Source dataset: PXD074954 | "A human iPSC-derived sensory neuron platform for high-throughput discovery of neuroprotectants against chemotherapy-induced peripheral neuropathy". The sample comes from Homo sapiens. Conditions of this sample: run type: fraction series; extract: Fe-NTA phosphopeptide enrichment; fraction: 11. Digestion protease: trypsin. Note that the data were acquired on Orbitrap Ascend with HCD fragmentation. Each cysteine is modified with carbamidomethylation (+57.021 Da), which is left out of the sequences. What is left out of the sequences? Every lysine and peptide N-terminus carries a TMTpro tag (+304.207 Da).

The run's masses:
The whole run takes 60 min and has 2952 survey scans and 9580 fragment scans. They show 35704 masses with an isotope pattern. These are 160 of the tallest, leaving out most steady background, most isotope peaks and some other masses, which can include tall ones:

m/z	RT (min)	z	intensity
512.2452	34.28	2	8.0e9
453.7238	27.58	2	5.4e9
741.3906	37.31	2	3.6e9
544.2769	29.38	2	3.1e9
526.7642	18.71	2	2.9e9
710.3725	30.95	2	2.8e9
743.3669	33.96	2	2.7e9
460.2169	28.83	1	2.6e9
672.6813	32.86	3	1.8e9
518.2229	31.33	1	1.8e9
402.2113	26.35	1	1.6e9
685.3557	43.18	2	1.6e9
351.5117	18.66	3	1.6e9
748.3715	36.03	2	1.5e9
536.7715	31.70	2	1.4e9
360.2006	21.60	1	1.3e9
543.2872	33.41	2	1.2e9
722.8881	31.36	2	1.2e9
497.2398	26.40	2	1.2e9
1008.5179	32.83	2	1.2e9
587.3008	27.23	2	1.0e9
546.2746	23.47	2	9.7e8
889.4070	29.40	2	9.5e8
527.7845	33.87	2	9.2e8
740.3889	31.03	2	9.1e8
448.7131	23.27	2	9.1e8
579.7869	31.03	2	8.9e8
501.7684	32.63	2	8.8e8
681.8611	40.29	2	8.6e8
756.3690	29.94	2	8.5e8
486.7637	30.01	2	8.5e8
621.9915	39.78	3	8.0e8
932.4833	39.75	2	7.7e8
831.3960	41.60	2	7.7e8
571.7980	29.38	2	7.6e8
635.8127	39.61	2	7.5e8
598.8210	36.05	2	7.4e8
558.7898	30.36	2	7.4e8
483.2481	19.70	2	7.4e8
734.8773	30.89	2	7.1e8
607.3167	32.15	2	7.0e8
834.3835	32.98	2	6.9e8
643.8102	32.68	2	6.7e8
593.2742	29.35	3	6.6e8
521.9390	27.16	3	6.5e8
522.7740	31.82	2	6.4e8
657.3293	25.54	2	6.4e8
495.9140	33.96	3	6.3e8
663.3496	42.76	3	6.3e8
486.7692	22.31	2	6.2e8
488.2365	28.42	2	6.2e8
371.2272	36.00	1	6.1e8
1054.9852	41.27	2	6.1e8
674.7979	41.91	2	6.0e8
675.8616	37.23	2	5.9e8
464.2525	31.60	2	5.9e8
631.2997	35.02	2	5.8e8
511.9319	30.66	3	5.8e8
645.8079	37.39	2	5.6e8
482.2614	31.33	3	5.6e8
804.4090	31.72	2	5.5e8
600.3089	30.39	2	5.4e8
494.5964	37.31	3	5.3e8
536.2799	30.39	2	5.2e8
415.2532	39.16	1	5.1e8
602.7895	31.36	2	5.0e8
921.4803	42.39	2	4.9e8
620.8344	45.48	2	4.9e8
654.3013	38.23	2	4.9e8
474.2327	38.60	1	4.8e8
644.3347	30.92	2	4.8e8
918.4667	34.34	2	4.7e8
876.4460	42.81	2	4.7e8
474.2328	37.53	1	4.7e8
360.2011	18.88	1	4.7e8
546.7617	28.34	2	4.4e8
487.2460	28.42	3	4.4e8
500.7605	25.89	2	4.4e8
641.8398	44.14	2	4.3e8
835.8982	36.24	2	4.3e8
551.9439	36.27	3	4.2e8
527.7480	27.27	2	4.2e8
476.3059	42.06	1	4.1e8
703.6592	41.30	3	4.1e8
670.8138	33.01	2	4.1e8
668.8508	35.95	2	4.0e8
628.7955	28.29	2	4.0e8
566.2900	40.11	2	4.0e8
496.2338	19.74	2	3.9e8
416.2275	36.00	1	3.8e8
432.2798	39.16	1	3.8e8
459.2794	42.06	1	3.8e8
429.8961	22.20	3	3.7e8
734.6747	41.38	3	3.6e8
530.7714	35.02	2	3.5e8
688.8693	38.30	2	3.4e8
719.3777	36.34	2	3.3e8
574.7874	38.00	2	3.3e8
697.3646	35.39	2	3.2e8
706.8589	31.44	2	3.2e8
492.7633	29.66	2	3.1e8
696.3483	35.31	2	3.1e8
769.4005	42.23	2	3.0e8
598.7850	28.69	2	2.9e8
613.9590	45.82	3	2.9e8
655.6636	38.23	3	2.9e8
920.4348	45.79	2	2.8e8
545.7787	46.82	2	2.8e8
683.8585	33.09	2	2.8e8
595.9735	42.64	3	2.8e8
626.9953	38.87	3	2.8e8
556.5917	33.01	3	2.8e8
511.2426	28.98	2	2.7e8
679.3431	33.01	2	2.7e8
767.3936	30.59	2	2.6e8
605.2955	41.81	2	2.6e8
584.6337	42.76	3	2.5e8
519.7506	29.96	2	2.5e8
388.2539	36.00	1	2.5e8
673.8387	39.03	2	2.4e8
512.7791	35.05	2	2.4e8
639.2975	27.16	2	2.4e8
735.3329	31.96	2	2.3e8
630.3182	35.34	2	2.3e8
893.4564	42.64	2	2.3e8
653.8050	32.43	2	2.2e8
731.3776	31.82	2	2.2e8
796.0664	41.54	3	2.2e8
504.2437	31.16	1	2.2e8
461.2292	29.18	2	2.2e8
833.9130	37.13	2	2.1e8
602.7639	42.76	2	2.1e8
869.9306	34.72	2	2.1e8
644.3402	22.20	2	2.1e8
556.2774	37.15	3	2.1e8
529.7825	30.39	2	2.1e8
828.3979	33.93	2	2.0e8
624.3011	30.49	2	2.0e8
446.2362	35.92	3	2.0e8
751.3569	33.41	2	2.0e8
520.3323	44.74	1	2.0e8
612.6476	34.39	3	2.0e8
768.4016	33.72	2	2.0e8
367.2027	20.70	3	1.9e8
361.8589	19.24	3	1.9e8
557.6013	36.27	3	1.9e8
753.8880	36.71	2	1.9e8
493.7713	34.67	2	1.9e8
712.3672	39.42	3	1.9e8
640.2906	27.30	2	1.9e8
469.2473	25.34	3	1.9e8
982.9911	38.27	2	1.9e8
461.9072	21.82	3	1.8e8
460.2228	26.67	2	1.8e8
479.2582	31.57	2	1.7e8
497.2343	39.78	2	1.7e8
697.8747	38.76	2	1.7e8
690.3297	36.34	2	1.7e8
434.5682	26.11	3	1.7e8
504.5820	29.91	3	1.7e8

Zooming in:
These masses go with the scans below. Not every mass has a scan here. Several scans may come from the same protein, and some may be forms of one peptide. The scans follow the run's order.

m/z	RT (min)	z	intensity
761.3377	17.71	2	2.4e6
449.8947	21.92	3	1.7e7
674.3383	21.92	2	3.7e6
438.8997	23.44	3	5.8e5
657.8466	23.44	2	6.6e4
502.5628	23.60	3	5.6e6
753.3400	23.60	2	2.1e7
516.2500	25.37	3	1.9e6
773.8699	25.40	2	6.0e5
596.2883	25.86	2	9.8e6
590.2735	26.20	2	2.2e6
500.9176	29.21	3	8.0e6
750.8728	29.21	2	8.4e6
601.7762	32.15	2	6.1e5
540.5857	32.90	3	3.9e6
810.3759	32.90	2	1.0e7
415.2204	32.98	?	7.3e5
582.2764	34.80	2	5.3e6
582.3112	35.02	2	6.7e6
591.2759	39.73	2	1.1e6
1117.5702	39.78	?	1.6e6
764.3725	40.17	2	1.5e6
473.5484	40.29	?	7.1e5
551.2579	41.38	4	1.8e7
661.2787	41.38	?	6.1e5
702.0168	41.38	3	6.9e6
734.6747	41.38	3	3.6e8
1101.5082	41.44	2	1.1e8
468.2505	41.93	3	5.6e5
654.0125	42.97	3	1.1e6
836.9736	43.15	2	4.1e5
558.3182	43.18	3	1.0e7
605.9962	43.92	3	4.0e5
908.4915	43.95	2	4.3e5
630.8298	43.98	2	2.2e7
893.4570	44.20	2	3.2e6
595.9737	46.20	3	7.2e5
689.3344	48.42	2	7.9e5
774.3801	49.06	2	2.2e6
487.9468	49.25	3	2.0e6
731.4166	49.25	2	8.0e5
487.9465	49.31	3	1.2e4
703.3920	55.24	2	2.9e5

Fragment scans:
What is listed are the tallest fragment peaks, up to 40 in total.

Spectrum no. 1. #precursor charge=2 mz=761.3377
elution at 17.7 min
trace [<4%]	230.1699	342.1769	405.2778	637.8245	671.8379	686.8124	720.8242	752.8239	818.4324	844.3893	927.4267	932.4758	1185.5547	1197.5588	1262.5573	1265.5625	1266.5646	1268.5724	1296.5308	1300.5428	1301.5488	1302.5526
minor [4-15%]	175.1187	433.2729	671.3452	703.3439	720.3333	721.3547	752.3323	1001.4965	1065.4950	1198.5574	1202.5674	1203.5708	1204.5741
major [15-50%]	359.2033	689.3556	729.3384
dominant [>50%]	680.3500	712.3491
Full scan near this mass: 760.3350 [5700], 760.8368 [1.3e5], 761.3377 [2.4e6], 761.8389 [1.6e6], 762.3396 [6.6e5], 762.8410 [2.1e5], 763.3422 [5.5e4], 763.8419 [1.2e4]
Fragment assignments: 175.1187 is y1, 359.2033 is y3, 433.2729 is b1, 342.1769 is y3-NH3, 844.3893 is y8-H3PO4, 818.4324 is b5-CH4SO, 932.4758 is b6-CH4SO, 1065.4950 is b7-H3PO4, 405.2778 is a1, 712.3491 is precursor-H3PO4(2+), 729.3384 is precursor-CH4SO(2+), 752.3323 is precursor-H2O(2+), 752.8239 is precursor-NH3(2+)
Possible identities:
  QM[Oxidation]SSQNS[Phospho]PSR - medium, 70%
  QM[Oxidation]S[Phospho]SQNSPSR - very low, 10%
  QM[Oxidation]SS[Phospho]QNSPSR - very low, 10%
The fragments leave the site open.

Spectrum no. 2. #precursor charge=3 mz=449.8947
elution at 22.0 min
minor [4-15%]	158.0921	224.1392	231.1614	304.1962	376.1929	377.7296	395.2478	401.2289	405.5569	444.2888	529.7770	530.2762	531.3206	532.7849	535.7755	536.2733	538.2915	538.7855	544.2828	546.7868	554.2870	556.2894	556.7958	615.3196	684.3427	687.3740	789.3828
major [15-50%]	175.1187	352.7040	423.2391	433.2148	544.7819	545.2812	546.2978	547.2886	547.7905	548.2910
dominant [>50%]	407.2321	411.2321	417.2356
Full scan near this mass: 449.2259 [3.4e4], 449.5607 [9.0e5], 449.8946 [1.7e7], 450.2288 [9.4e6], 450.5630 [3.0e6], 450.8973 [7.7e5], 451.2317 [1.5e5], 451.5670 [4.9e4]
Fragment assignments: 175.1187 is y1, 376.1929 is y3, 433.2148 is y4, 546.2978 is y5, 231.1614 is b1(2+), 158.0921 is y1-NH3, 615.3196 is y6-H3PO4, 789.3828 is y8-H3PO4, 531.3206 is b2-NH3, 352.7040 is b4-H3PO4(2+), 538.2915 is b8-H3PO4(2+), 417.2356 is precursor-H3PO4(3+)
Possible identities:
  RSSS[Phospho]LGSNR - fairly high, 90%
  RSS[Phospho]SLGSNR - very low, 5%
The fragments leave the site open.

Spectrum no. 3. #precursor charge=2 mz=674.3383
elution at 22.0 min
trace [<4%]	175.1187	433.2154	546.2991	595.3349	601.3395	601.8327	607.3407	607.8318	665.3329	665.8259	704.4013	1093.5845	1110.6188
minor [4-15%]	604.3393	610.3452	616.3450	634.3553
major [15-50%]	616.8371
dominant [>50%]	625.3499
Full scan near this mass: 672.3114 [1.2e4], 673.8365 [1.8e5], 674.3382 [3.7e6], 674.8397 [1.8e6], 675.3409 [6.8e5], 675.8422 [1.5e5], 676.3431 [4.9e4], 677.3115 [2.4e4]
Fragment assignments: 175.1187 is y1, 433.2154 is y4, 546.2991 is y5, 704.4013 is b4-H3PO4, 625.3499 is precursor-H3PO4(2+), 665.3329 is precursor-H2O(2+), 665.8259 is precursor-NH3(2+)
Possible identities:
  RS[Phospho]SSLGSNR - very low, 35%
  RSSS[Phospho]LGSNR - very low, 35%
  RSS[Phospho]SLGSNR - very low, 20%
The fragments leave the site open.

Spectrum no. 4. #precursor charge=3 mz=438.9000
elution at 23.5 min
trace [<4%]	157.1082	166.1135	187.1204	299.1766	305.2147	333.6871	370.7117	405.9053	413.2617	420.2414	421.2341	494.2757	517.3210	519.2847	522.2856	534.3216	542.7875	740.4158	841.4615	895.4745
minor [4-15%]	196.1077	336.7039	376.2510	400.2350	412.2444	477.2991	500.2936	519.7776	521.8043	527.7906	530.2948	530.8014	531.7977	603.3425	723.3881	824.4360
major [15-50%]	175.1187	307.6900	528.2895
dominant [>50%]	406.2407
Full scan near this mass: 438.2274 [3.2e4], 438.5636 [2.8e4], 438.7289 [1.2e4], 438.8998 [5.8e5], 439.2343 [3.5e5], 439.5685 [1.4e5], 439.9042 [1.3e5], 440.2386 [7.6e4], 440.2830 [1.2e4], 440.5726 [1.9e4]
Fragment assignments: 175.1187 is y1, 166.1135 is y2(2+), 517.3210 is y4, 307.6900 is y5(2+), 376.2510 is b1, 477.2991 is b2, 534.3216 is b3, 157.1082 is y1-H2O, 413.2617 is y3-NH3, 500.2936 is y4-NH3, 299.1766 is y5-NH3(2+), 740.4158 is y7-H3PO4, 370.7117 is y7-H3PO4(2+), 841.4615 is y8-H3PO4, 421.2341 is y8-H3PO4(2+), 603.3425 is b4-H3PO4, 521.8043 is b8-H3PO4(2+), 406.2407 is precursor-H3PO4(3+), 305.2147 is whole tag
Possible identities:
  ATGS[Phospho]PSVRR - high, 99%

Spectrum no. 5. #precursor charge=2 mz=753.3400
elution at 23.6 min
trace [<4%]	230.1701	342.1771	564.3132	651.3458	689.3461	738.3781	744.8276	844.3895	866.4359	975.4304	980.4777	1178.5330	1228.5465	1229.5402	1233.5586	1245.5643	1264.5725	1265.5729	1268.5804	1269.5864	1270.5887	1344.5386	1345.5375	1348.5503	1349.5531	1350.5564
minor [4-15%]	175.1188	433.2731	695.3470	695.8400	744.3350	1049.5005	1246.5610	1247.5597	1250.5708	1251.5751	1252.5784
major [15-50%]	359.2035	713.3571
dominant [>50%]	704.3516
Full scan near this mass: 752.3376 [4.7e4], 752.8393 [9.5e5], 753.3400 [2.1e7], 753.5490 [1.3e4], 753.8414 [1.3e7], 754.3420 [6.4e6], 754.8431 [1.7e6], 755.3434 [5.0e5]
Fragment assignments: 175.1188 is y1, 359.2035 is y3, 433.2731 is b1, 564.3132 is b2, 651.3458 is b3, 738.3781 is b4, 866.4359 is b5, 980.4777 is b6, 342.1771 is y3-NH3, 844.3895 is y8-H3PO4, 975.4304 is y9-H3PO4, 1049.5005 is b7-H3PO4, 704.3516 is precursor-H3PO4(2+), 744.3350 is precursor-H2O(2+), 744.8276 is precursor-NH3(2+)
Possible identities:
  QMSSQNS[Phospho]PSR - high, 99%

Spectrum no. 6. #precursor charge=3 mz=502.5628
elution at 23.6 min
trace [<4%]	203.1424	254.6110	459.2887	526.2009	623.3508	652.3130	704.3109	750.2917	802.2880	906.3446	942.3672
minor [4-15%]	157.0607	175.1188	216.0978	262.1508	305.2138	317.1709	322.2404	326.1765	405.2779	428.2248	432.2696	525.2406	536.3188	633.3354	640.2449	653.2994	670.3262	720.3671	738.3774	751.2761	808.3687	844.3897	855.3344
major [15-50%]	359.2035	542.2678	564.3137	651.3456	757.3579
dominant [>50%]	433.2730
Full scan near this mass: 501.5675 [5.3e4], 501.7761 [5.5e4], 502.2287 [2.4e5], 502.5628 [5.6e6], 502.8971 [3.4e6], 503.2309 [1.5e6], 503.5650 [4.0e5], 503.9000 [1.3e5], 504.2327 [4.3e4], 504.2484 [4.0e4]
Same neutral mass as scan 5, at another charge and at about the same time. The peaks in common include scan 5's b1, b2, b3, b4, y1 and y3.
Fragment assignments: 175.1188 is y1, 262.1508 is y2, 359.2035 is y3, 526.2009 is y4, 640.2449 is y5, 855.3344 is y7, 942.3672 is y8, 433.2730 is b1, 564.3137 is b2, 651.3456 is b3, 738.3774 is b4, 428.2248 is y4-H3PO4, 542.2678 is y5-H3PO4, 670.3262 is y6-H3PO4, 750.2917 is y6-H2O, 751.2761 is y6-NH3, 757.3579 is y7-H3PO4, 844.3897 is y8-H3PO4, 633.3354 is b3-H2O, 720.3671 is b4-H2O, 405.2779 is a1, 536.3188 is a2, 623.3508 is a3, 216.0978 is int SQ, 305.2138 is whole tag
Possible identities:
  QMSSQNS[Phospho]PSR - high, 99%

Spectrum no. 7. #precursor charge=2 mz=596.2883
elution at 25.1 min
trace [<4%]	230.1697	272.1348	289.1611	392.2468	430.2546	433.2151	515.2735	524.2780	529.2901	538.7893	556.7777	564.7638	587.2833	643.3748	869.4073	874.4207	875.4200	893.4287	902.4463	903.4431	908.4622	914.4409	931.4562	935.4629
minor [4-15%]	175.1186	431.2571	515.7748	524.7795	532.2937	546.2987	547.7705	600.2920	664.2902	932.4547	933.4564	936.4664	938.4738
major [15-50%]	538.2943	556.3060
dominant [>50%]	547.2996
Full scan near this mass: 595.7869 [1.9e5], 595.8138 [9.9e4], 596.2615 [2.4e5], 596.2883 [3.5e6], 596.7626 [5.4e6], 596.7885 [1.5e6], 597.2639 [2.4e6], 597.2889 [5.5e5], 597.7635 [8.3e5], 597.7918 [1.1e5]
Against scan 2, the neutral mass is about 156.10 Da lighter. Recurring here: that scan's y1, y4 and y5.
Fragment assignments: 175.1186 is y1, 289.1611 is y2, 433.2151 is y4, 546.2987 is y5, 392.2468 is b1, 272.1348 is y2-NH3, 547.2996 is precursor-H3PO4(2+), 587.2833 is precursor-H2O(2+)
Possible identities:
  SSS[Phospho]LGSNR - low, 55%
  SS[Phospho]SLGSNR - low, 40%
The fragments leave the site open.

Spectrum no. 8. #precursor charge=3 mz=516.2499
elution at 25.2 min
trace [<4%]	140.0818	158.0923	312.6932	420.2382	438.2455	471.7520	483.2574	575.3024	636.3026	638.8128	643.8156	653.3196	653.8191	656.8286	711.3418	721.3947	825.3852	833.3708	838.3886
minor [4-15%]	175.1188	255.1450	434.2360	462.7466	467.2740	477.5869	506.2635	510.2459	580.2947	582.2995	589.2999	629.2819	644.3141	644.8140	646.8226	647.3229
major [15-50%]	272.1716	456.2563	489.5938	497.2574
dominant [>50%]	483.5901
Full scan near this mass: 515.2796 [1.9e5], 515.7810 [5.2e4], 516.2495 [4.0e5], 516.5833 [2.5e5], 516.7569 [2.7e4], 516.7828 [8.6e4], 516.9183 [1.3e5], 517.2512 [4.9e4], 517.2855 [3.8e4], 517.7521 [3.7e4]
Fragment assignments: 175.1188 is y1, 272.1716 is y2, 456.2563 is y4, 312.6932 is b2(2+), 434.2360 is b4(2+), 462.7466 is b5(2+), 158.0923 is y1-NH3, 255.1450 is y2-NH3, 438.2455 is y4-H2O, 582.2995 is y6-H3PO4, 711.3418 is y7-H3PO4, 825.3852 is y8-H3PO4, 721.3947 is b3-NH3, 497.2574 is b6-H3PO4(2+), 589.2999 is b8-H3PO4(2+), 629.2819 is b8-H2O(2+), 483.5901 is precursor-H3PO4(3+), 510.2459 is precursor-H2O(3+)
Possible identities:
  YRNEGS[Phospho]PSPR - high, 98%

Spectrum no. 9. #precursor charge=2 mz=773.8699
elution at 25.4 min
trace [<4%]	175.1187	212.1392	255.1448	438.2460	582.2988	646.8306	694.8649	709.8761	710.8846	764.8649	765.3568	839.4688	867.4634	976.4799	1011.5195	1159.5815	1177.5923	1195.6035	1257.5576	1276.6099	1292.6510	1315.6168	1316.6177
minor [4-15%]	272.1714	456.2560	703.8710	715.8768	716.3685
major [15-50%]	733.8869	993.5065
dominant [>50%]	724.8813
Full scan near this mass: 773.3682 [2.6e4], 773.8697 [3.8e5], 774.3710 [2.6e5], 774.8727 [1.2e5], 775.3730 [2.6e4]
The same neutral mass as scan 8, in a different charge state and at about the same time. The peaks in common include scan 8's y1, y2 and y4.
Fragment assignments: 175.1187 is y1, 272.1714 is y2, 456.2560 is y4, 867.4634 is b4, 255.1448 is y2-NH3, 438.2460 is y4-H2O, 582.2988 is y6-H3PO4, 993.5065 is b6-H3PO4, 1177.5923 is b8-H3PO4, 1257.5576 is b8-H2O, 839.4688 is a4, 724.8813 is precursor-H3PO4(2+), 764.8649 is precursor-H2O(2+), 765.3568 is precursor-NH3(2+)
Possible identities:
  YRNEGS[Phospho]PSPR - medium, 75%
  YRNEGSPS[Phospho]PR - very low, 15%
The fragments leave the site open.

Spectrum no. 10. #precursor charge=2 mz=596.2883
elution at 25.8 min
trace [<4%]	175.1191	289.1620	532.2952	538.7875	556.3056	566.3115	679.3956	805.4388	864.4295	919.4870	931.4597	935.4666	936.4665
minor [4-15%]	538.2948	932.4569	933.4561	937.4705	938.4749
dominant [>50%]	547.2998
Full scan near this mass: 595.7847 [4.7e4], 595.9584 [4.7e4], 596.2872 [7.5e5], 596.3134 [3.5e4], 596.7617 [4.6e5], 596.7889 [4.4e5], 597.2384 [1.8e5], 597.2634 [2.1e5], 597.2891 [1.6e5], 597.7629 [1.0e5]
Fragment assignments: 175.1191 is y1, 289.1620 is y2, 566.3115 is b3, 679.3956 is b4, 805.4388 is b6-H3PO4, 919.4870 is b7-H3PO4, 547.2998 is precursor-H3PO4(2+)
Possible identities:
  SSSLGS[Phospho]NR - high, 98%

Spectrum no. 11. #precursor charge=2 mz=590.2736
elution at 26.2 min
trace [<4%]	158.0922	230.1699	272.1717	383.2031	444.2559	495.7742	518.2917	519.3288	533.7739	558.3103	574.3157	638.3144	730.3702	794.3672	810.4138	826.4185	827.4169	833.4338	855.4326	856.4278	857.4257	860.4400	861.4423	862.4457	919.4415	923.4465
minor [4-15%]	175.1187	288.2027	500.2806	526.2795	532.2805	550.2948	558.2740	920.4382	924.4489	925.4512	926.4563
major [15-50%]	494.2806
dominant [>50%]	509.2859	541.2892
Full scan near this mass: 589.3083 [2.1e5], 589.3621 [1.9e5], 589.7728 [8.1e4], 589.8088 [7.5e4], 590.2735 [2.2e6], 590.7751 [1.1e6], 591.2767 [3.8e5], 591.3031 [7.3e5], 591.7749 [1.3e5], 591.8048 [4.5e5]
Fragment assignments: 175.1187 is y1, 288.2027 is y2, 638.3144 is b3, 158.0922 is y1-NH3, 444.2559 is y4-H3PO4, 574.3157 is b3-CH4SO, 794.3672 is b5-H3PO4, 541.2892 is precursor-H3PO4(2+), 558.2740 is precursor-CH4SO(2+)
Possible identities:
  M[Oxidation]GESS[Phospho]LR - low, 60%
  M[Oxidation]GES[Phospho]SLR - very low, 35%
The fragments leave the site open.

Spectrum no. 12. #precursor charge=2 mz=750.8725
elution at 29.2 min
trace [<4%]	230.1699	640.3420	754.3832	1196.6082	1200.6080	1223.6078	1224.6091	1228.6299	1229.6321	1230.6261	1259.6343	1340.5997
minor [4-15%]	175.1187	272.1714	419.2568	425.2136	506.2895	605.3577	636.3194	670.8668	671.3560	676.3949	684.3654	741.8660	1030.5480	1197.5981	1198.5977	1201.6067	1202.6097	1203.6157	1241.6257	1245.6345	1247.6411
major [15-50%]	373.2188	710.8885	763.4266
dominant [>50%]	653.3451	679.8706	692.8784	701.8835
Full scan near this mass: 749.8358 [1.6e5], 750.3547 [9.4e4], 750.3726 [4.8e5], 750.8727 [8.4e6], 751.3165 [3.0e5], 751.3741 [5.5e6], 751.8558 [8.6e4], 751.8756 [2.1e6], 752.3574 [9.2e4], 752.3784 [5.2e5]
Fragment assignments: 175.1187 is y1, 373.2188 is y3, 419.2568 is b1, 506.2895 is b2, 605.3577 is b3, 676.3949 is b4, 763.4266 is b5, 640.3420 is y6-H3PO4, 1030.5480 is b8-H3PO4, 701.8835 is precursor-H3PO4(2+), 741.8660 is precursor-H2O(2+)
Possible identities:
  NSVASPTS[Phospho]PTR - fairly high, 90%
  NSVASPT[Phospho]SPTR - very low, 5%
The fragments leave the site open.

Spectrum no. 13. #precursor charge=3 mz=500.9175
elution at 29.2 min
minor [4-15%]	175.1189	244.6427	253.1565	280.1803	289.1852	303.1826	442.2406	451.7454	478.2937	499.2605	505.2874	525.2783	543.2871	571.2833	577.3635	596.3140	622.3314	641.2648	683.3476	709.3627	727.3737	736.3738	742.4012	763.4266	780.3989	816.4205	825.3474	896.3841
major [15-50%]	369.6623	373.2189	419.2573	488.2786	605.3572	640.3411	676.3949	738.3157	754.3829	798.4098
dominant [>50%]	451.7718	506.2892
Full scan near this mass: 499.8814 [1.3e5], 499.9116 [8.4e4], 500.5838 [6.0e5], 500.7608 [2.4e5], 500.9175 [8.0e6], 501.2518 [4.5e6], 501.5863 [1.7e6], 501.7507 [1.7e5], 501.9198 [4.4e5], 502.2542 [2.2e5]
The same neutral mass as scan 12, at another charge and at about the same time. Shared peaks include that scan's b1, b2, b3, b4, b5, y1 and y3.
Fragment assignments: 175.1189 is y1, 373.2189 is y3, 641.2648 is y5, 738.3157 is y6, 369.6623 is y6(2+), 825.3474 is y7, 896.3841 is y8, 419.2573 is b1, 506.2892 is b2, 605.3572 is b3, 676.3949 is b4, 763.4266 is b5, 442.2406 is y4-H3PO4, 543.2871 is y5-H3PO4, 640.3411 is y6-H3PO4, 727.3737 is y7-H3PO4, 798.4098 is y8-H3PO4, 488.2786 is b2-H2O, 478.2937 is a2, 577.3635 is a3
Possible identities:
  NSVASPTS[Phospho]PTR - fairly high, 95%

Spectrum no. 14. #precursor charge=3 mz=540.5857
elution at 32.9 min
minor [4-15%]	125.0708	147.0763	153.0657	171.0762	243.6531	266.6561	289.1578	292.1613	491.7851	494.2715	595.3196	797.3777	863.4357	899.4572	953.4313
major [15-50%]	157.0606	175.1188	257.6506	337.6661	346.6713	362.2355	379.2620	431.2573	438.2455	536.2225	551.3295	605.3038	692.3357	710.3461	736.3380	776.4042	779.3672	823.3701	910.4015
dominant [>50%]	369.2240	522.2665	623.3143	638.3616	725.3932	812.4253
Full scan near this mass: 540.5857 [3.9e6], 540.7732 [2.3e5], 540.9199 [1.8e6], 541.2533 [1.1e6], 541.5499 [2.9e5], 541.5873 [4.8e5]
Fragment assignments: 175.1188 is y1, 369.2240 is y3, 536.2225 is y4, 736.3380 is y6, 823.3701 is y7, 910.4015 is y8, 362.2355 is b1, 522.2665 is b2, 623.3143 is b3, 710.3461 is b4, 797.3777 is b5, 438.2455 is y4-H3PO4, 551.3295 is y5-H3PO4, 638.3616 is y6-H3PO4, 725.3932 is y7-H3PO4, 812.4253 is y8-H3PO4, 899.4572 is y9-H3PO4, 605.3038 is b3-H2O, 692.3357 is b4-H2O, 779.3672 is b5-H2O, 953.4313 is b7-H2O, 494.2715 is a2, 595.3196 is a3
Possible identities:
  GCTSSSSLS[Phospho]PPR - high, 99%

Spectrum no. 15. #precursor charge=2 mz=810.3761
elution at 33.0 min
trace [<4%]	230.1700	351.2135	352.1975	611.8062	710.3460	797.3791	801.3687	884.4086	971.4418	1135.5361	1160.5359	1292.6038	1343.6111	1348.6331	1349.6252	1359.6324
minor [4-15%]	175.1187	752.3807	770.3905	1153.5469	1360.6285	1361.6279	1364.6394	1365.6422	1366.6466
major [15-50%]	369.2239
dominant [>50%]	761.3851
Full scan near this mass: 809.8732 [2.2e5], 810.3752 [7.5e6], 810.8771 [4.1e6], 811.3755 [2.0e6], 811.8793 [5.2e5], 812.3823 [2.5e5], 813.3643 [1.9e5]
The same neutral mass as scan 14, at another charge and at about the same time. Shared peaks include that scan's b4, b5, y1 and y3.
Fragment assignments: 175.1187 is y1, 369.2239 is y3, 710.3460 is b4, 797.3791 is b5, 884.4086 is b6, 971.4418 is b7, 351.2135 is y3-H2O, 352.1975 is y3-NH3, 1160.5359 is y11-H3PO4, 1153.5469 is b9-H3PO4, 761.3851 is precursor-H3PO4(2+), 801.3687 is precursor-H2O(2+)
Possible identities:
  GCTSSSSLS[Phospho]PPR - high, 99%

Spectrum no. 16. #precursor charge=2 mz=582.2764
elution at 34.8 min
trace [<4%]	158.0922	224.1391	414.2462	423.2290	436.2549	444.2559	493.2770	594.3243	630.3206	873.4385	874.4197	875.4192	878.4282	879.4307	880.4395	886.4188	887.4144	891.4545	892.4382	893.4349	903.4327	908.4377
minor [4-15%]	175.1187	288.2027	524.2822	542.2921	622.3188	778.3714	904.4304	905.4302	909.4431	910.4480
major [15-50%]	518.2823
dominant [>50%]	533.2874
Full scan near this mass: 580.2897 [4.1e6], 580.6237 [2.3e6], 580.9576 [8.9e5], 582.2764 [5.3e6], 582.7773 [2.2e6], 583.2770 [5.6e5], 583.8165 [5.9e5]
Fragment assignments: 175.1187 is y1, 288.2027 is y2, 436.2549 is b1, 493.2770 is b2, 622.3188 is b3, 158.0922 is y1-NH3, 444.2559 is y4-H3PO4, 630.3206 is y6-H3PO4, 778.3714 is b5-H3PO4, 891.4545 is b6-H3PO4, 594.3243 is a3, 533.2874 is precursor-H3PO4(2+)
Possible identities:
  MGESS[Phospho]LR - medium, 65%
  MGES[Phospho]SLR - very low, 30%
The fragments leave the site open.

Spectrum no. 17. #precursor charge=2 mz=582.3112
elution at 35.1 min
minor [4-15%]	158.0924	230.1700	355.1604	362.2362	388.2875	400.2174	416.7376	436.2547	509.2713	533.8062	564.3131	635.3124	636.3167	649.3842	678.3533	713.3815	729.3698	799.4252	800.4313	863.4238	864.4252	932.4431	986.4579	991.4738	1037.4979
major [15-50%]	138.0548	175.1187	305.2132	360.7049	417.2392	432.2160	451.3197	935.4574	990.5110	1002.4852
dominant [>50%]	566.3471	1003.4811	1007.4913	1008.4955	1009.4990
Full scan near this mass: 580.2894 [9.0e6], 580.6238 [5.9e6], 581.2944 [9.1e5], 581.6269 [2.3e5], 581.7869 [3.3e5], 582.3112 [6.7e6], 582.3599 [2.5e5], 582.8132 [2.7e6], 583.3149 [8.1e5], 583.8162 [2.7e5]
Fragment assignments: none made
Possible identities: no reliable match

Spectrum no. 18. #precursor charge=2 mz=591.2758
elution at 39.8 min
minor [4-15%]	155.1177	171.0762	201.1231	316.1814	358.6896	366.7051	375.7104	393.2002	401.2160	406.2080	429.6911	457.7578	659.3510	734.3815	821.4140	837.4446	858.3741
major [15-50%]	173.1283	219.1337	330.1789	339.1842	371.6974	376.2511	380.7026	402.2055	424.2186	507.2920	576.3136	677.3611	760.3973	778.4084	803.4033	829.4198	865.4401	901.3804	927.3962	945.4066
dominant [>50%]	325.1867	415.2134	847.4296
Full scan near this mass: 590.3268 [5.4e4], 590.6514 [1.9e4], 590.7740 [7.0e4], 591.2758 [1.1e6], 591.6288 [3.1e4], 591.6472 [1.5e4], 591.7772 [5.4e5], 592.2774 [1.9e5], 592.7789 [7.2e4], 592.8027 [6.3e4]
Fragment assignments: 219.1337 is y2, 376.2511 is b1, 507.2920 is b2, 201.1231 is y2-H2O, 576.3136 is b3-H3PO4, 677.3611 is b4-H3PO4, 778.4084 is b5-H3PO4, 858.3741 is b5-H2O, 865.4401 is b6-H3PO4, 945.4066 is b6-H2O
Possible identities:
  AMS[Phospho]TTSIS - fairly high, 90%
  AMST[Phospho]TSIS - very low, 10%
The fragments leave the site open.

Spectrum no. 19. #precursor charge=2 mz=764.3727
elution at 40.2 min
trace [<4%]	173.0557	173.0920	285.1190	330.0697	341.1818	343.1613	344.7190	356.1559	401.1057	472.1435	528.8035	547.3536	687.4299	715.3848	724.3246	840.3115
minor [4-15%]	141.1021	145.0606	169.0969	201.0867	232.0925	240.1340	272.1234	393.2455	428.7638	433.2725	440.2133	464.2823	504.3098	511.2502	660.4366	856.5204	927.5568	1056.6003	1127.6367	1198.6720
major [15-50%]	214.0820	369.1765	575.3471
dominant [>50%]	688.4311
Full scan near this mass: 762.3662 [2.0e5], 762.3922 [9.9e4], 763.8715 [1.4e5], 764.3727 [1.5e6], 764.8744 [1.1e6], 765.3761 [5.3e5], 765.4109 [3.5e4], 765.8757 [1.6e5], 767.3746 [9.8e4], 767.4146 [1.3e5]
Fragment assignments: 330.0697 is y3, 401.1057 is y4, 472.1435 is y5, 840.3115 is y9, 433.2725 is b1, 504.3098 is b2, 575.3471 is b3, 688.4311 is b4, 856.5204 is b6, 927.5568 is b7, 1056.6003 is b8, 1127.6367 is b9, 1198.6720 is b10, 145.0606 is y2-H3PO4, 232.0925 is y3-H3PO4, 547.3536 is a3, 660.4366 is a4, 715.3848 is precursor-H3PO4(2+), 141.1021 is int PA-CO, 169.0969 is int PA, 173.0920 is int AE-CO, 201.0867 is int AE, 240.1340 is int PAA, 272.1234 is int AAE, 343.1613 is int AAEA, 369.1765 is int PAAE, 440.2133 is int PAAEA, 511.2502 is int PAAEAA
Possible identities:
  QAALPAAEAASS[Phospho]G - medium, 80%
  QAALPAAEAAS[Phospho]SG - very low, 15%
The fragments leave the site open.

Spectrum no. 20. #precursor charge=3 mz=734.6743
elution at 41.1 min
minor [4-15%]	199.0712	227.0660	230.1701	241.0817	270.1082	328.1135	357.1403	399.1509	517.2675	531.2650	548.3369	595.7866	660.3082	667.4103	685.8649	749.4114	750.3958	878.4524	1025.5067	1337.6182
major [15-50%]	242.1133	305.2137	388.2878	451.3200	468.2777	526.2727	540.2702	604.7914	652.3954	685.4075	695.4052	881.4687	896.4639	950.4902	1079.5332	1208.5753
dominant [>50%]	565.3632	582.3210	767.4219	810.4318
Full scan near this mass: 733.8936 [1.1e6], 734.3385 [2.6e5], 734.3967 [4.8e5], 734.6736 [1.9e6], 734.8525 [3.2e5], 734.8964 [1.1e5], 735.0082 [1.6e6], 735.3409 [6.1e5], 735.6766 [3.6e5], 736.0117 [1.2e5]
Fragment assignments: 451.3200 is y1, 565.3632 is y2, 652.3954 is y3, 767.4219 is y4, 896.4639 is y5, 1025.5067 is y6, 468.2777 is b1, 582.3210 is b2, 695.4052 is b3, 810.4318 is b4, 881.4687 is b5, 548.3369 is y2-NH3, 749.4114 is y4-H2O, 750.3958 is y4-NH3, 878.4524 is y5-H2O, 950.4902 is b6-H3PO4, 1079.5332 is b7-H3PO4, 1208.5753 is b8-H3PO4, 1337.6182 is b9-H3PO4, 667.4103 is a3, 305.2137 is whole tag
Possible identities:
  YNLDAS[Phospho]EEEDSNK - high, 99%

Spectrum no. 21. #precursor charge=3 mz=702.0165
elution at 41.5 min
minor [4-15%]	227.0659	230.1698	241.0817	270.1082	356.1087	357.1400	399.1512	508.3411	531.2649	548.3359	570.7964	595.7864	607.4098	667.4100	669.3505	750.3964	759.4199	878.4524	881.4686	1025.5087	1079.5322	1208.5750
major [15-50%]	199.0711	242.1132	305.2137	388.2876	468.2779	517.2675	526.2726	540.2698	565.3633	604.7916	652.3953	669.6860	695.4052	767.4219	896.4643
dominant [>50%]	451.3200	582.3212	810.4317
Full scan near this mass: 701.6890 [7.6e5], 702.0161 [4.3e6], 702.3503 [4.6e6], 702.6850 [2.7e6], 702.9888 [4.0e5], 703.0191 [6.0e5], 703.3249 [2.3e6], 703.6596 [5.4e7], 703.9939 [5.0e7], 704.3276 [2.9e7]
Against scan 20, this peptide measures about 97.97 Da lighter. Shared peaks include scan 20's b4, b5, y1, y2, y3, y4, y5 and y6.
Fragment assignments: 451.3200 is y1, 565.3633 is y2, 652.3953 is y3, 767.4219 is y4, 896.4643 is y5, 1025.5087 is y6, 468.2779 is b1, 582.3212 is b2, 695.4052 is b3, 810.4317 is b4, 881.4686 is b5, 1079.5322 is b7, 1208.5750 is b8, 548.3359 is y2-NH3, 750.3964 is y4-NH3, 878.4524 is y5-H2O, 667.4100 is a3, 199.0711 is int S[Dehydrated]E, 270.1082 is int AS[Dehydrated]E, 399.1512 is int AS[Dehydrated]EE, 305.2137 is whole tag
Possible identities:
  YNLDAS[Dehydrated]EEEDSNK - fairly high, 85%

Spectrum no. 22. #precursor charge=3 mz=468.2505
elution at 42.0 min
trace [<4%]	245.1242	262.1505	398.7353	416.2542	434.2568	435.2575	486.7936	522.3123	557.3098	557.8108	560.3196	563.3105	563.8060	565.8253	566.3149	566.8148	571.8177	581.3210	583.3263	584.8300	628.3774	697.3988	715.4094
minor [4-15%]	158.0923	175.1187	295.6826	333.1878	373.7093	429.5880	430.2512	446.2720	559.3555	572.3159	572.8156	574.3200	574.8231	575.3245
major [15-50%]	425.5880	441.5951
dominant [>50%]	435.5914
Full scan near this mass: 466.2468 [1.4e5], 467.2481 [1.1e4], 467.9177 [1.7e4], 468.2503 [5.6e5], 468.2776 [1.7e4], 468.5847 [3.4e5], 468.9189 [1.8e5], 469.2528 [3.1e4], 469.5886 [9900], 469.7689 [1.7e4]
Fragment assignments: 175.1187 is y1, 262.1505 is y2, 333.1878 is y3, 446.2720 is y4, 559.3555 is y5, 434.2568 is b1, 295.6826 is b2(2+), 158.0923 is y1-NH3, 245.1242 is y2-NH3, 628.3774 is y6-H3PO4, 715.4094 is y7-H3PO4, 373.7093 is b4-H3PO4(2+), 430.2512 is b5-H3PO4(2+), 486.7936 is b6-H3PO4(2+), 522.3123 is b7-H3PO4(2+), 565.8253 is b8-H3PO4(2+), 435.5914 is precursor-H3PO4(3+)
Possible identities:
  ERSS[Phospho]LLASR - medium, 65%
  ERS[Phospho]SLLASR - very low, 30%
The fragments leave the site open.

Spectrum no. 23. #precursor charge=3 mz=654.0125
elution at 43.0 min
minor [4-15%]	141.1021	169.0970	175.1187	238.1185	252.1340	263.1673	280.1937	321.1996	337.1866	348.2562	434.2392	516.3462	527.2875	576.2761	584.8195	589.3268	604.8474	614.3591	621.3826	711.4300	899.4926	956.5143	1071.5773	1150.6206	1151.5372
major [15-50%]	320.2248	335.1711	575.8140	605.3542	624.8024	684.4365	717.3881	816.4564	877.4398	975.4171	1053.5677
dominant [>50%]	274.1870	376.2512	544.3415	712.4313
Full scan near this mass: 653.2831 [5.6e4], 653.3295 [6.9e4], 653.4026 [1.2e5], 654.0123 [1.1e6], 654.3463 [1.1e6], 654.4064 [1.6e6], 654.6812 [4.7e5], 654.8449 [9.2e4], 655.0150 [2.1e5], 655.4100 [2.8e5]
Fragment assignments: 175.1187 is y1, 274.1870 is y2, 717.3881 is y6, 816.4564 is y7, 1151.5372 is y10, 576.2761 is y10(2+), 624.8024 is y11(2+), 376.2512 is b1, 544.3415 is b3, 712.4313 is b5, 899.4926 is y8-H3PO4, 956.5143 is y9-H3PO4, 1053.5677 is y10-H3PO4, 527.2875 is y10-H3PO4(2+), 1150.6206 is y11-H3PO4, 575.8140 is y11-H3PO4(2+), 348.2562 is a1, 516.3462 is a3, 684.4365 is a5, 141.1021 is int PA-CO, 169.0970 is int PA, 252.1340 is int PPG, 337.1866 is int PAPA, 434.2392 is int PAPAP
Possible identities:
  APAPAPPGT[Phospho]VTQVDVR - high, 99%

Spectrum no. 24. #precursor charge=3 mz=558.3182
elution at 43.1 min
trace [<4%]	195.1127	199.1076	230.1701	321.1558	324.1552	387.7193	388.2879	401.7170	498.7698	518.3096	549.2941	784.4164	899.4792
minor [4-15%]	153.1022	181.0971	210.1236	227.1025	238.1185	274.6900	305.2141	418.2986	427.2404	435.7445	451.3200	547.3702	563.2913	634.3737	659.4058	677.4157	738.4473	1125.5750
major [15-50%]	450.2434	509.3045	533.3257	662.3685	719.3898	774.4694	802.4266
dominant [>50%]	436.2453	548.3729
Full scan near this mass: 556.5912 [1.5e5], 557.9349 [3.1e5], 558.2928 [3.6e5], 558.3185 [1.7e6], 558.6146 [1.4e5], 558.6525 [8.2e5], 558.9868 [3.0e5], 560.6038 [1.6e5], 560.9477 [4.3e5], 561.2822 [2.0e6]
Fragment assignments: 451.3200 is y1, 548.3729 is y2, 274.6900 is y2(2+), 677.4157 is y3, 774.4694 is y4, 418.2986 is b1, 533.3257 is b2, 662.3685 is b3, 719.3898 is b4, 802.4266 is b5, 899.4792 is b6, 1125.5750 is b8, 659.4058 is y3-H2O, 784.4164 is b5-H2O, 634.3737 is a3, 153.1022 is int T[Dehydrated]P-CO, 181.0971 is int T[Dehydrated]P, 195.1127 is int PP, 199.1076 is int PE-CO, 227.1025 is int PE, 238.1185 is int GT[Dehydrated]P, 324.1552 is int PPE, 305.2141 is whole tag
Possible identities:
  LDEGT[Dehydrated]PPEPK - fairly high, 90%

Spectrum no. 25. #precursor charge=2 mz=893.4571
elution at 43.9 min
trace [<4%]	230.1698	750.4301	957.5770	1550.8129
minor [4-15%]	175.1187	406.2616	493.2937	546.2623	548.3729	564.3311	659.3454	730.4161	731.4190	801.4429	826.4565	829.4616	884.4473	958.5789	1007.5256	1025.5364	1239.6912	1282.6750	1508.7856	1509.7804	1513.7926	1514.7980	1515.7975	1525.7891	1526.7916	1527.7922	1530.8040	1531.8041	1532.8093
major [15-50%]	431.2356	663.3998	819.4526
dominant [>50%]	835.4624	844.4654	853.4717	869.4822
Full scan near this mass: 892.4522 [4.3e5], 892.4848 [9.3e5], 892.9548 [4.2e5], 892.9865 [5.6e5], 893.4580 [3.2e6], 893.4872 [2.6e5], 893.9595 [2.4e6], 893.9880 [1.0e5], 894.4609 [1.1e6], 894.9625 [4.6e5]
Fragment assignments: 175.1187 is y1, 431.2356 is y3, 546.2623 is y4, 659.3454 is y5, 869.4822 is y7, 406.2616 is b1, 493.2937 is b2, 564.3311 is b3, 663.3998 is b4, 750.4301 is b5, 1025.5364 is y9-H3PO4, 1282.6750 is y12-H3PO4, 819.4526 is b6-H3PO4, 844.4654 is precursor-H3PO4(2+), 884.4473 is precursor-H2O(2+)
Possible identities:
  TSAVSS[Phospho]PLLDQQR - fairly high, 95%

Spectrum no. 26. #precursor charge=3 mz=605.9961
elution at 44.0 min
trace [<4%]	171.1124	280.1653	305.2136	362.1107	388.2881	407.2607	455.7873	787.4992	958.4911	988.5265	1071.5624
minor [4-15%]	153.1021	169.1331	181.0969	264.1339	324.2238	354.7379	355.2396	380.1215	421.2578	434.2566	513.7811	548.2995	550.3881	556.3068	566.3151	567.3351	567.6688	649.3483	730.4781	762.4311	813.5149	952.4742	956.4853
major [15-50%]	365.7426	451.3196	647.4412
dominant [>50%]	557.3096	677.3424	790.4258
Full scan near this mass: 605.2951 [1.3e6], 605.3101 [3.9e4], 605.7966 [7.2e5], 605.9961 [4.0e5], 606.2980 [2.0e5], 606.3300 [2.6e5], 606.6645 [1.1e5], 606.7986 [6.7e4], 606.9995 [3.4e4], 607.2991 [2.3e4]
Fragment assignments: 451.3196 is y1, 550.3881 is y2, 647.4412 is y3, 324.2238 is y3(2+), 513.7811 is y6(2+), 434.2566 is b1, 548.2995 is b2, 677.3424 is b3, 790.4258 is b4, 988.5265 is b6, 730.4781 is y4-H3PO4, 365.7426 is y4-H3PO4(2+), 1071.5624 is b7-H3PO4, 649.3483 is a3, 762.4311 is a4, 362.1107 is int PTT[Phospho]-H2O, 380.1215 is int PTT[Phospho], 305.2136 is whole tag
Possible identities:
  ENELPTT[Phospho]PVK - high, 99%

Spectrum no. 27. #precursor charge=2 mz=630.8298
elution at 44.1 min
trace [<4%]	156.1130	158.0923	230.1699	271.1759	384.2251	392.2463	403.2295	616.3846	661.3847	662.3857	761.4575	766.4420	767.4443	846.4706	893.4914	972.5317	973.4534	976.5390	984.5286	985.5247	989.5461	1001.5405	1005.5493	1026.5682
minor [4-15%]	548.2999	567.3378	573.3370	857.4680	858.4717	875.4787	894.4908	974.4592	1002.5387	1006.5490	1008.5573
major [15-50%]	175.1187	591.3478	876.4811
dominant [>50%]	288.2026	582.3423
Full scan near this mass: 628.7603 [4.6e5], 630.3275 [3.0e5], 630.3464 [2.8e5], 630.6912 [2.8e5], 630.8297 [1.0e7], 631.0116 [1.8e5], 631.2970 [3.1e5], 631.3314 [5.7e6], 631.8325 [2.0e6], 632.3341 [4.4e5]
Fragment assignments: 175.1187 is y1, 288.2026 is y2, 403.2295 is y3, 392.2463 is b1, 973.4534 is b6, 158.0923 is y1-NH3, 271.1759 is y2-NH3, 548.2999 is b3-H3PO4, 661.3847 is b4-H3PO4, 875.4787 is b6-H3PO4
Possible identities:
  SSS[Phospho]LVDIR - low, 55%
  SS[Phospho]SLVDIR - low, 40%
The fragments leave the site open.

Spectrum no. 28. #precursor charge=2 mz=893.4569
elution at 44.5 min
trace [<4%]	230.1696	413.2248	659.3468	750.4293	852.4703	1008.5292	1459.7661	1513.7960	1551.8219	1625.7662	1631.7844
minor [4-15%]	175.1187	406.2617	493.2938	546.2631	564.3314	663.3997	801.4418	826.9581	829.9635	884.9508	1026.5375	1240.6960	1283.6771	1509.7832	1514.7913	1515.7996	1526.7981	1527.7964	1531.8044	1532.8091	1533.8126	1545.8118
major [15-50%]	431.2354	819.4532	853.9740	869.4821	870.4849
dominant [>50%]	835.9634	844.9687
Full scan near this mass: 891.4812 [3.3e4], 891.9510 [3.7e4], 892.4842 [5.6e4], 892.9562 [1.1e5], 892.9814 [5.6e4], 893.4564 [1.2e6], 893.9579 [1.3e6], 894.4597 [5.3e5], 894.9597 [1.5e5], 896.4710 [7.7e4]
The same precursor as scan 25. Shared peaks include that scan's b3, b4, b5, y1, y3, y4, y5 and y7.
Fragment assignments: 175.1187 is y1, 431.2354 is y3, 546.2631 is y4, 659.3468 is y5, 869.4821 is y7, 406.2617 is b1, 493.2938 is b2, 564.3314 is b3, 663.3997 is b4, 750.4293 is b5, 413.2248 is y3-H2O, 819.4532 is b6-H3PO4, 884.9508 is precursor-NH3(2+)
Possible identities:
  TSAVSS[Phospho]PLLDQQR - high, 98%

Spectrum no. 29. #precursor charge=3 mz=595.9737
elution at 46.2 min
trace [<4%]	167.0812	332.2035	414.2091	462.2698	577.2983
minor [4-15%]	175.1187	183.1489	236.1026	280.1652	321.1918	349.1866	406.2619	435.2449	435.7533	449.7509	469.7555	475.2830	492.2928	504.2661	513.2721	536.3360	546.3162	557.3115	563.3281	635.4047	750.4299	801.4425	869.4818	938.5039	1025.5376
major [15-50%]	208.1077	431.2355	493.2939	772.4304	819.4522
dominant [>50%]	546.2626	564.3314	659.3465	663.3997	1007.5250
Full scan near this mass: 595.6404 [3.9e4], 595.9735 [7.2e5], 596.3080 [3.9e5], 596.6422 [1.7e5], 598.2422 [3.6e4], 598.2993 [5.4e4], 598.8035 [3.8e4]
Same neutral mass as scan 28, in a different charge state, but 2 min later. The peaks in common include scan 28's b3, b4, b5, y1, y3, y4, y5 and y7.
Fragment assignments: 175.1187 is y1, 431.2355 is y3, 546.2626 is y4, 659.3465 is y5, 772.4304 is y6, 869.4818 is y7, 435.2449 is y7(2+), 406.2619 is b1, 493.2939 is b2, 564.3314 is b3, 663.3997 is b4, 750.4299 is b5, 414.2091 is y3-NH3, 938.5039 is y8-H3PO4, 469.7555 is y8-H3PO4(2+), 1025.5376 is y9-H3PO4, 513.2721 is y9-H3PO4(2+), 475.2830 is b2-H2O, 546.3162 is b3-H2O, 819.4522 is b6-H3PO4, 536.3360 is a3, 635.4047 is a4
Possible identities:
  TSAVSS[Phospho]PLLDQQR - high, 99%

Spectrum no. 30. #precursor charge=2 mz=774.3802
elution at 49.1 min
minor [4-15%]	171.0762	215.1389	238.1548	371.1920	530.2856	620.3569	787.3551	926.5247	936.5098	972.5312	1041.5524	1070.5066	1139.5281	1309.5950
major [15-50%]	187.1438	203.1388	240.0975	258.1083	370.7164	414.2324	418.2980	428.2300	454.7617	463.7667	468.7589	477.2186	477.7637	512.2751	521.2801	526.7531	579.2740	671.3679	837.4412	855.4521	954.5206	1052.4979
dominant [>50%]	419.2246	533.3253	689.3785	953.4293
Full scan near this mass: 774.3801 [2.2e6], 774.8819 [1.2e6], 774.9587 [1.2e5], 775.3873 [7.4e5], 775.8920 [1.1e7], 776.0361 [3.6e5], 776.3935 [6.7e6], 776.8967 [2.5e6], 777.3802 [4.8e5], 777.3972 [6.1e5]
Fragment assignments: 203.1388 is y2, 418.2980 is b1, 533.3253 is b2, 620.3569 is b3, 787.3551 is b4, 1070.5066 is b7, 689.3785 is b4-H3PO4, 953.4293 is b6-H2O, 972.5312 is b7-H3PO4, 1052.4979 is b7-H2O, 1139.5281 is b8-H2O, 371.1920 is int PSVS
Possible identities:
  LDSS[Phospho]PSVSSTLA - high, 99%

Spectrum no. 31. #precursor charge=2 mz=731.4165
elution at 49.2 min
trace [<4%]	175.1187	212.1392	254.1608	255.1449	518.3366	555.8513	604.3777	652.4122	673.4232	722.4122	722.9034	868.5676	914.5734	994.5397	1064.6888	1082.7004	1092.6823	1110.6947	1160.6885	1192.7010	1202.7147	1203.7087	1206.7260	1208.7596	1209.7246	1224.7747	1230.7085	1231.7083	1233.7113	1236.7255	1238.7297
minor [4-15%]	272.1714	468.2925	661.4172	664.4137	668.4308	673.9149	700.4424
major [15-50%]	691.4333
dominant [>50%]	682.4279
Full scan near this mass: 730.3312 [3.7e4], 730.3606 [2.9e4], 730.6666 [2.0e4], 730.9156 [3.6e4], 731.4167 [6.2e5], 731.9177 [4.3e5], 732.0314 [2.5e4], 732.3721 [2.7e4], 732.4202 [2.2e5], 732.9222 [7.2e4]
Fragment assignments: 175.1187 is y1, 272.1714 is y2, 468.2925 is y4, 664.4137 is y6, 518.3366 is b2, 994.5397 is b6, 254.1608 is y2-H2O, 255.1449 is y2-NH3, 700.4424 is b4-H3PO4, 1092.6823 is b8-H3PO4, 682.4279 is precursor-H3PO4(2+), 722.4122 is precursor-H2O(2+), 722.9034 is precursor-NH3(2+)
Possible identities:
  GRLS[Phospho]PVPVPR - high, 99%

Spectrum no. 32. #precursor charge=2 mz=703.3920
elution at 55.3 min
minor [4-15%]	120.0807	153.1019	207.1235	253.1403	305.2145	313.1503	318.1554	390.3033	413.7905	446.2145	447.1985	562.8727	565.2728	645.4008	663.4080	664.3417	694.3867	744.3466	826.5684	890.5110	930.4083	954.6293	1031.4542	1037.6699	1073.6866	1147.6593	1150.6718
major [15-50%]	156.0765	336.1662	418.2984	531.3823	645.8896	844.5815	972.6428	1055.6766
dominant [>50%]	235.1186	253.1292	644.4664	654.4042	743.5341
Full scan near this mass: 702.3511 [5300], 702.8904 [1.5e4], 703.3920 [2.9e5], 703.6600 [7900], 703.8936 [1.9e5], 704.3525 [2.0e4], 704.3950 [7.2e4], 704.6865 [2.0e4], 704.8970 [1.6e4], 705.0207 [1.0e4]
Fragment assignments: 156.0765 is y1, 253.1292 is y2, 418.2984 is b1, 531.3823 is b2, 644.4664 is b3, 743.5341 is b4, 844.5815 is b5, 972.6428 is b6, 235.1186 is y2-H2O, 336.1662 is y3-H3PO4, 565.2728 is y5-H3PO4, 664.3417 is y6-H3PO4, 890.5110 is y8-H3PO4, 826.5684 is b5-H2O, 954.6293 is b6-H2O, 1055.6766 is b7-H3PO4, 390.3033 is a1, 654.4042 is precursor-H3PO4(2+), 694.3867 is precursor-H2O(2+), 305.2145 is whole tag
Possible identities:
  ILIVTQT[Phospho]PH - high, 99%

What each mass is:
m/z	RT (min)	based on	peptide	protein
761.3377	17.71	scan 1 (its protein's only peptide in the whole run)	QM[Oxidation]SSQNS[Phospho]PSR (site uncertain)	NCOA1 (rests on one peptide)
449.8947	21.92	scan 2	RSSS[Phospho]LGSNR (site uncertain)	ZC3H13
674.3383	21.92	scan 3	RS[Phospho]SSLGSNR (site uncertain)	ZC3H13
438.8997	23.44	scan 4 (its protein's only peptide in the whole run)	ATGS[Phospho]PSVRR	CCDC71 (rests on one peptide)
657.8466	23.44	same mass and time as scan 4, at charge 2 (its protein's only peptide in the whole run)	ATGS[Phospho]PSVRR	CCDC71 (rests on one peptide)
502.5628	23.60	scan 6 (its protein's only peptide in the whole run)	QMSSQNS[Phospho]PSR	NCOA1 (rests on one peptide)
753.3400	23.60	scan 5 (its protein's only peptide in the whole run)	QMSSQNS[Phospho]PSR	NCOA1 (rests on one peptide)
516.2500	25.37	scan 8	YRNEGS[Phospho]PSPR	ZC3H13
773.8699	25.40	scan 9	YRNEGS[Phospho]PSPR (site uncertain)	ZC3H13
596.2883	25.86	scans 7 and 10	SSSLGS[Phospho]NR	ZC3H13
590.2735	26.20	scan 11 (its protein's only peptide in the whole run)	M[Oxidation]GESS[Phospho]LR (site uncertain)	SMARCA5 (or a close relative) (rests on one peptide)
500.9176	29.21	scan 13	NSVASPTS[Phospho]PTR	CCDC120
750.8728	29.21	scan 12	NSVASPTS[Phospho]PTR (site uncertain)	CCDC120
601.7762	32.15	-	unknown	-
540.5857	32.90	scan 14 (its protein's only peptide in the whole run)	GCTSSSSLS[Phospho]PPR	RNPC3 (rests on one peptide)
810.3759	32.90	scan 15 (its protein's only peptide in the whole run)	GCTSSSSLS[Phospho]PPR	RNPC3 (rests on one peptide)
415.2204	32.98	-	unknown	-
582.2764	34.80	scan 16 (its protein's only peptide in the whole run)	MGESS[Phospho]LR (site uncertain)	SMARCA5 (or a close relative) (rests on one peptide)
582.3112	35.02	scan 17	unknown	-
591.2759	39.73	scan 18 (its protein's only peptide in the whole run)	AMS[Phospho]TTSIS (site uncertain)	DBNL (rests on one peptide)
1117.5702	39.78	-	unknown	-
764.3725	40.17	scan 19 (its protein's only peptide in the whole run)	QAALPAAEAASS[Phospho]G (site uncertain)	C19orf25 (rests on one peptide)
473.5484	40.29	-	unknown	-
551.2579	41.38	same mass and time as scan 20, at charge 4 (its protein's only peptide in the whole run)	YNLDAS[Phospho]EEEDSNK	ZRANB2 (rests on one peptide)
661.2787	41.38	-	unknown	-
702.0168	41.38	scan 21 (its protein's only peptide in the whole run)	YNLDAS[Dehydrated]EEEDSNK	ZRANB2 (rests on one peptide)
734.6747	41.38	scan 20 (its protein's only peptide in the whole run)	YNLDAS[Phospho]EEEDSNK	ZRANB2 (rests on one peptide)
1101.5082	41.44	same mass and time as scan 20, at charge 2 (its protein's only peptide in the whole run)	YNLDAS[Phospho]EEEDSNK	ZRANB2 (rests on one peptide)
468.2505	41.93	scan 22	ERSS[Phospho]LLASR (site uncertain)	ABLIM1
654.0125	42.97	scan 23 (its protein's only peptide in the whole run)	APAPAPPGT[Phospho]VTQVDVR	EPS8 (rests on one peptide)
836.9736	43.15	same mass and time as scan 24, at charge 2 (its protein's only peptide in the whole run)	LDEGT[Dehydrated]PPEPK	TLN2 (rests on one peptide)
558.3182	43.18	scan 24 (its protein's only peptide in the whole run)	LDEGT[Dehydrated]PPEPK	TLN2 (rests on one peptide)
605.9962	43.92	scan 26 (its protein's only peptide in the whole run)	ENELPTT[Phospho]PVK	DEAF1 (rests on one peptide)
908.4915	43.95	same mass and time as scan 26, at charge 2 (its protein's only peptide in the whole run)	ENELPTT[Phospho]PVK	DEAF1 (rests on one peptide)
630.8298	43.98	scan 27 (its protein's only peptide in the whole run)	SSS[Phospho]LVDIR (site uncertain)	ALS2 (rests on one peptide)
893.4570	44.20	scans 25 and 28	TSAVSS[Phospho]PLLDQQR	ZC3H13
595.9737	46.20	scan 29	TSAVSS[Phospho]PLLDQQR	ZC3H13
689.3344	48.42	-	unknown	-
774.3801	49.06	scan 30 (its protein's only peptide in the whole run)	LDSS[Phospho]PSVSSTLA	TCOF1 (rests on one peptide)
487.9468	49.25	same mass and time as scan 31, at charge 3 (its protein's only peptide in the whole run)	GRLS[Phospho]PVPVPR	RALY (or a close relative) (rests on one peptide)
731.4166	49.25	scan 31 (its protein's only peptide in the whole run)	GRLS[Phospho]PVPVPR	RALY (or a close relative) (rests on one peptide)
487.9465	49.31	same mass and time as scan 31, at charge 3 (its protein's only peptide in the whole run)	GRLS[Phospho]PVPVPR	RALY (or a close relative) (rests on one peptide)
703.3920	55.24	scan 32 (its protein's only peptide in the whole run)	ILIVTQT[Phospho]PH	LARP1 (rests on one peptide)

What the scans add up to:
- Scans 2, 3, 7, 8, 9, 10, 25, 28 and 29: 4 peptides of Zinc finger CCCH domain-containing protein 13 (ZC3H13, Q5T200). These scans cover residues 237-249, 826-835 and 1188-1196 of its 1668 residues.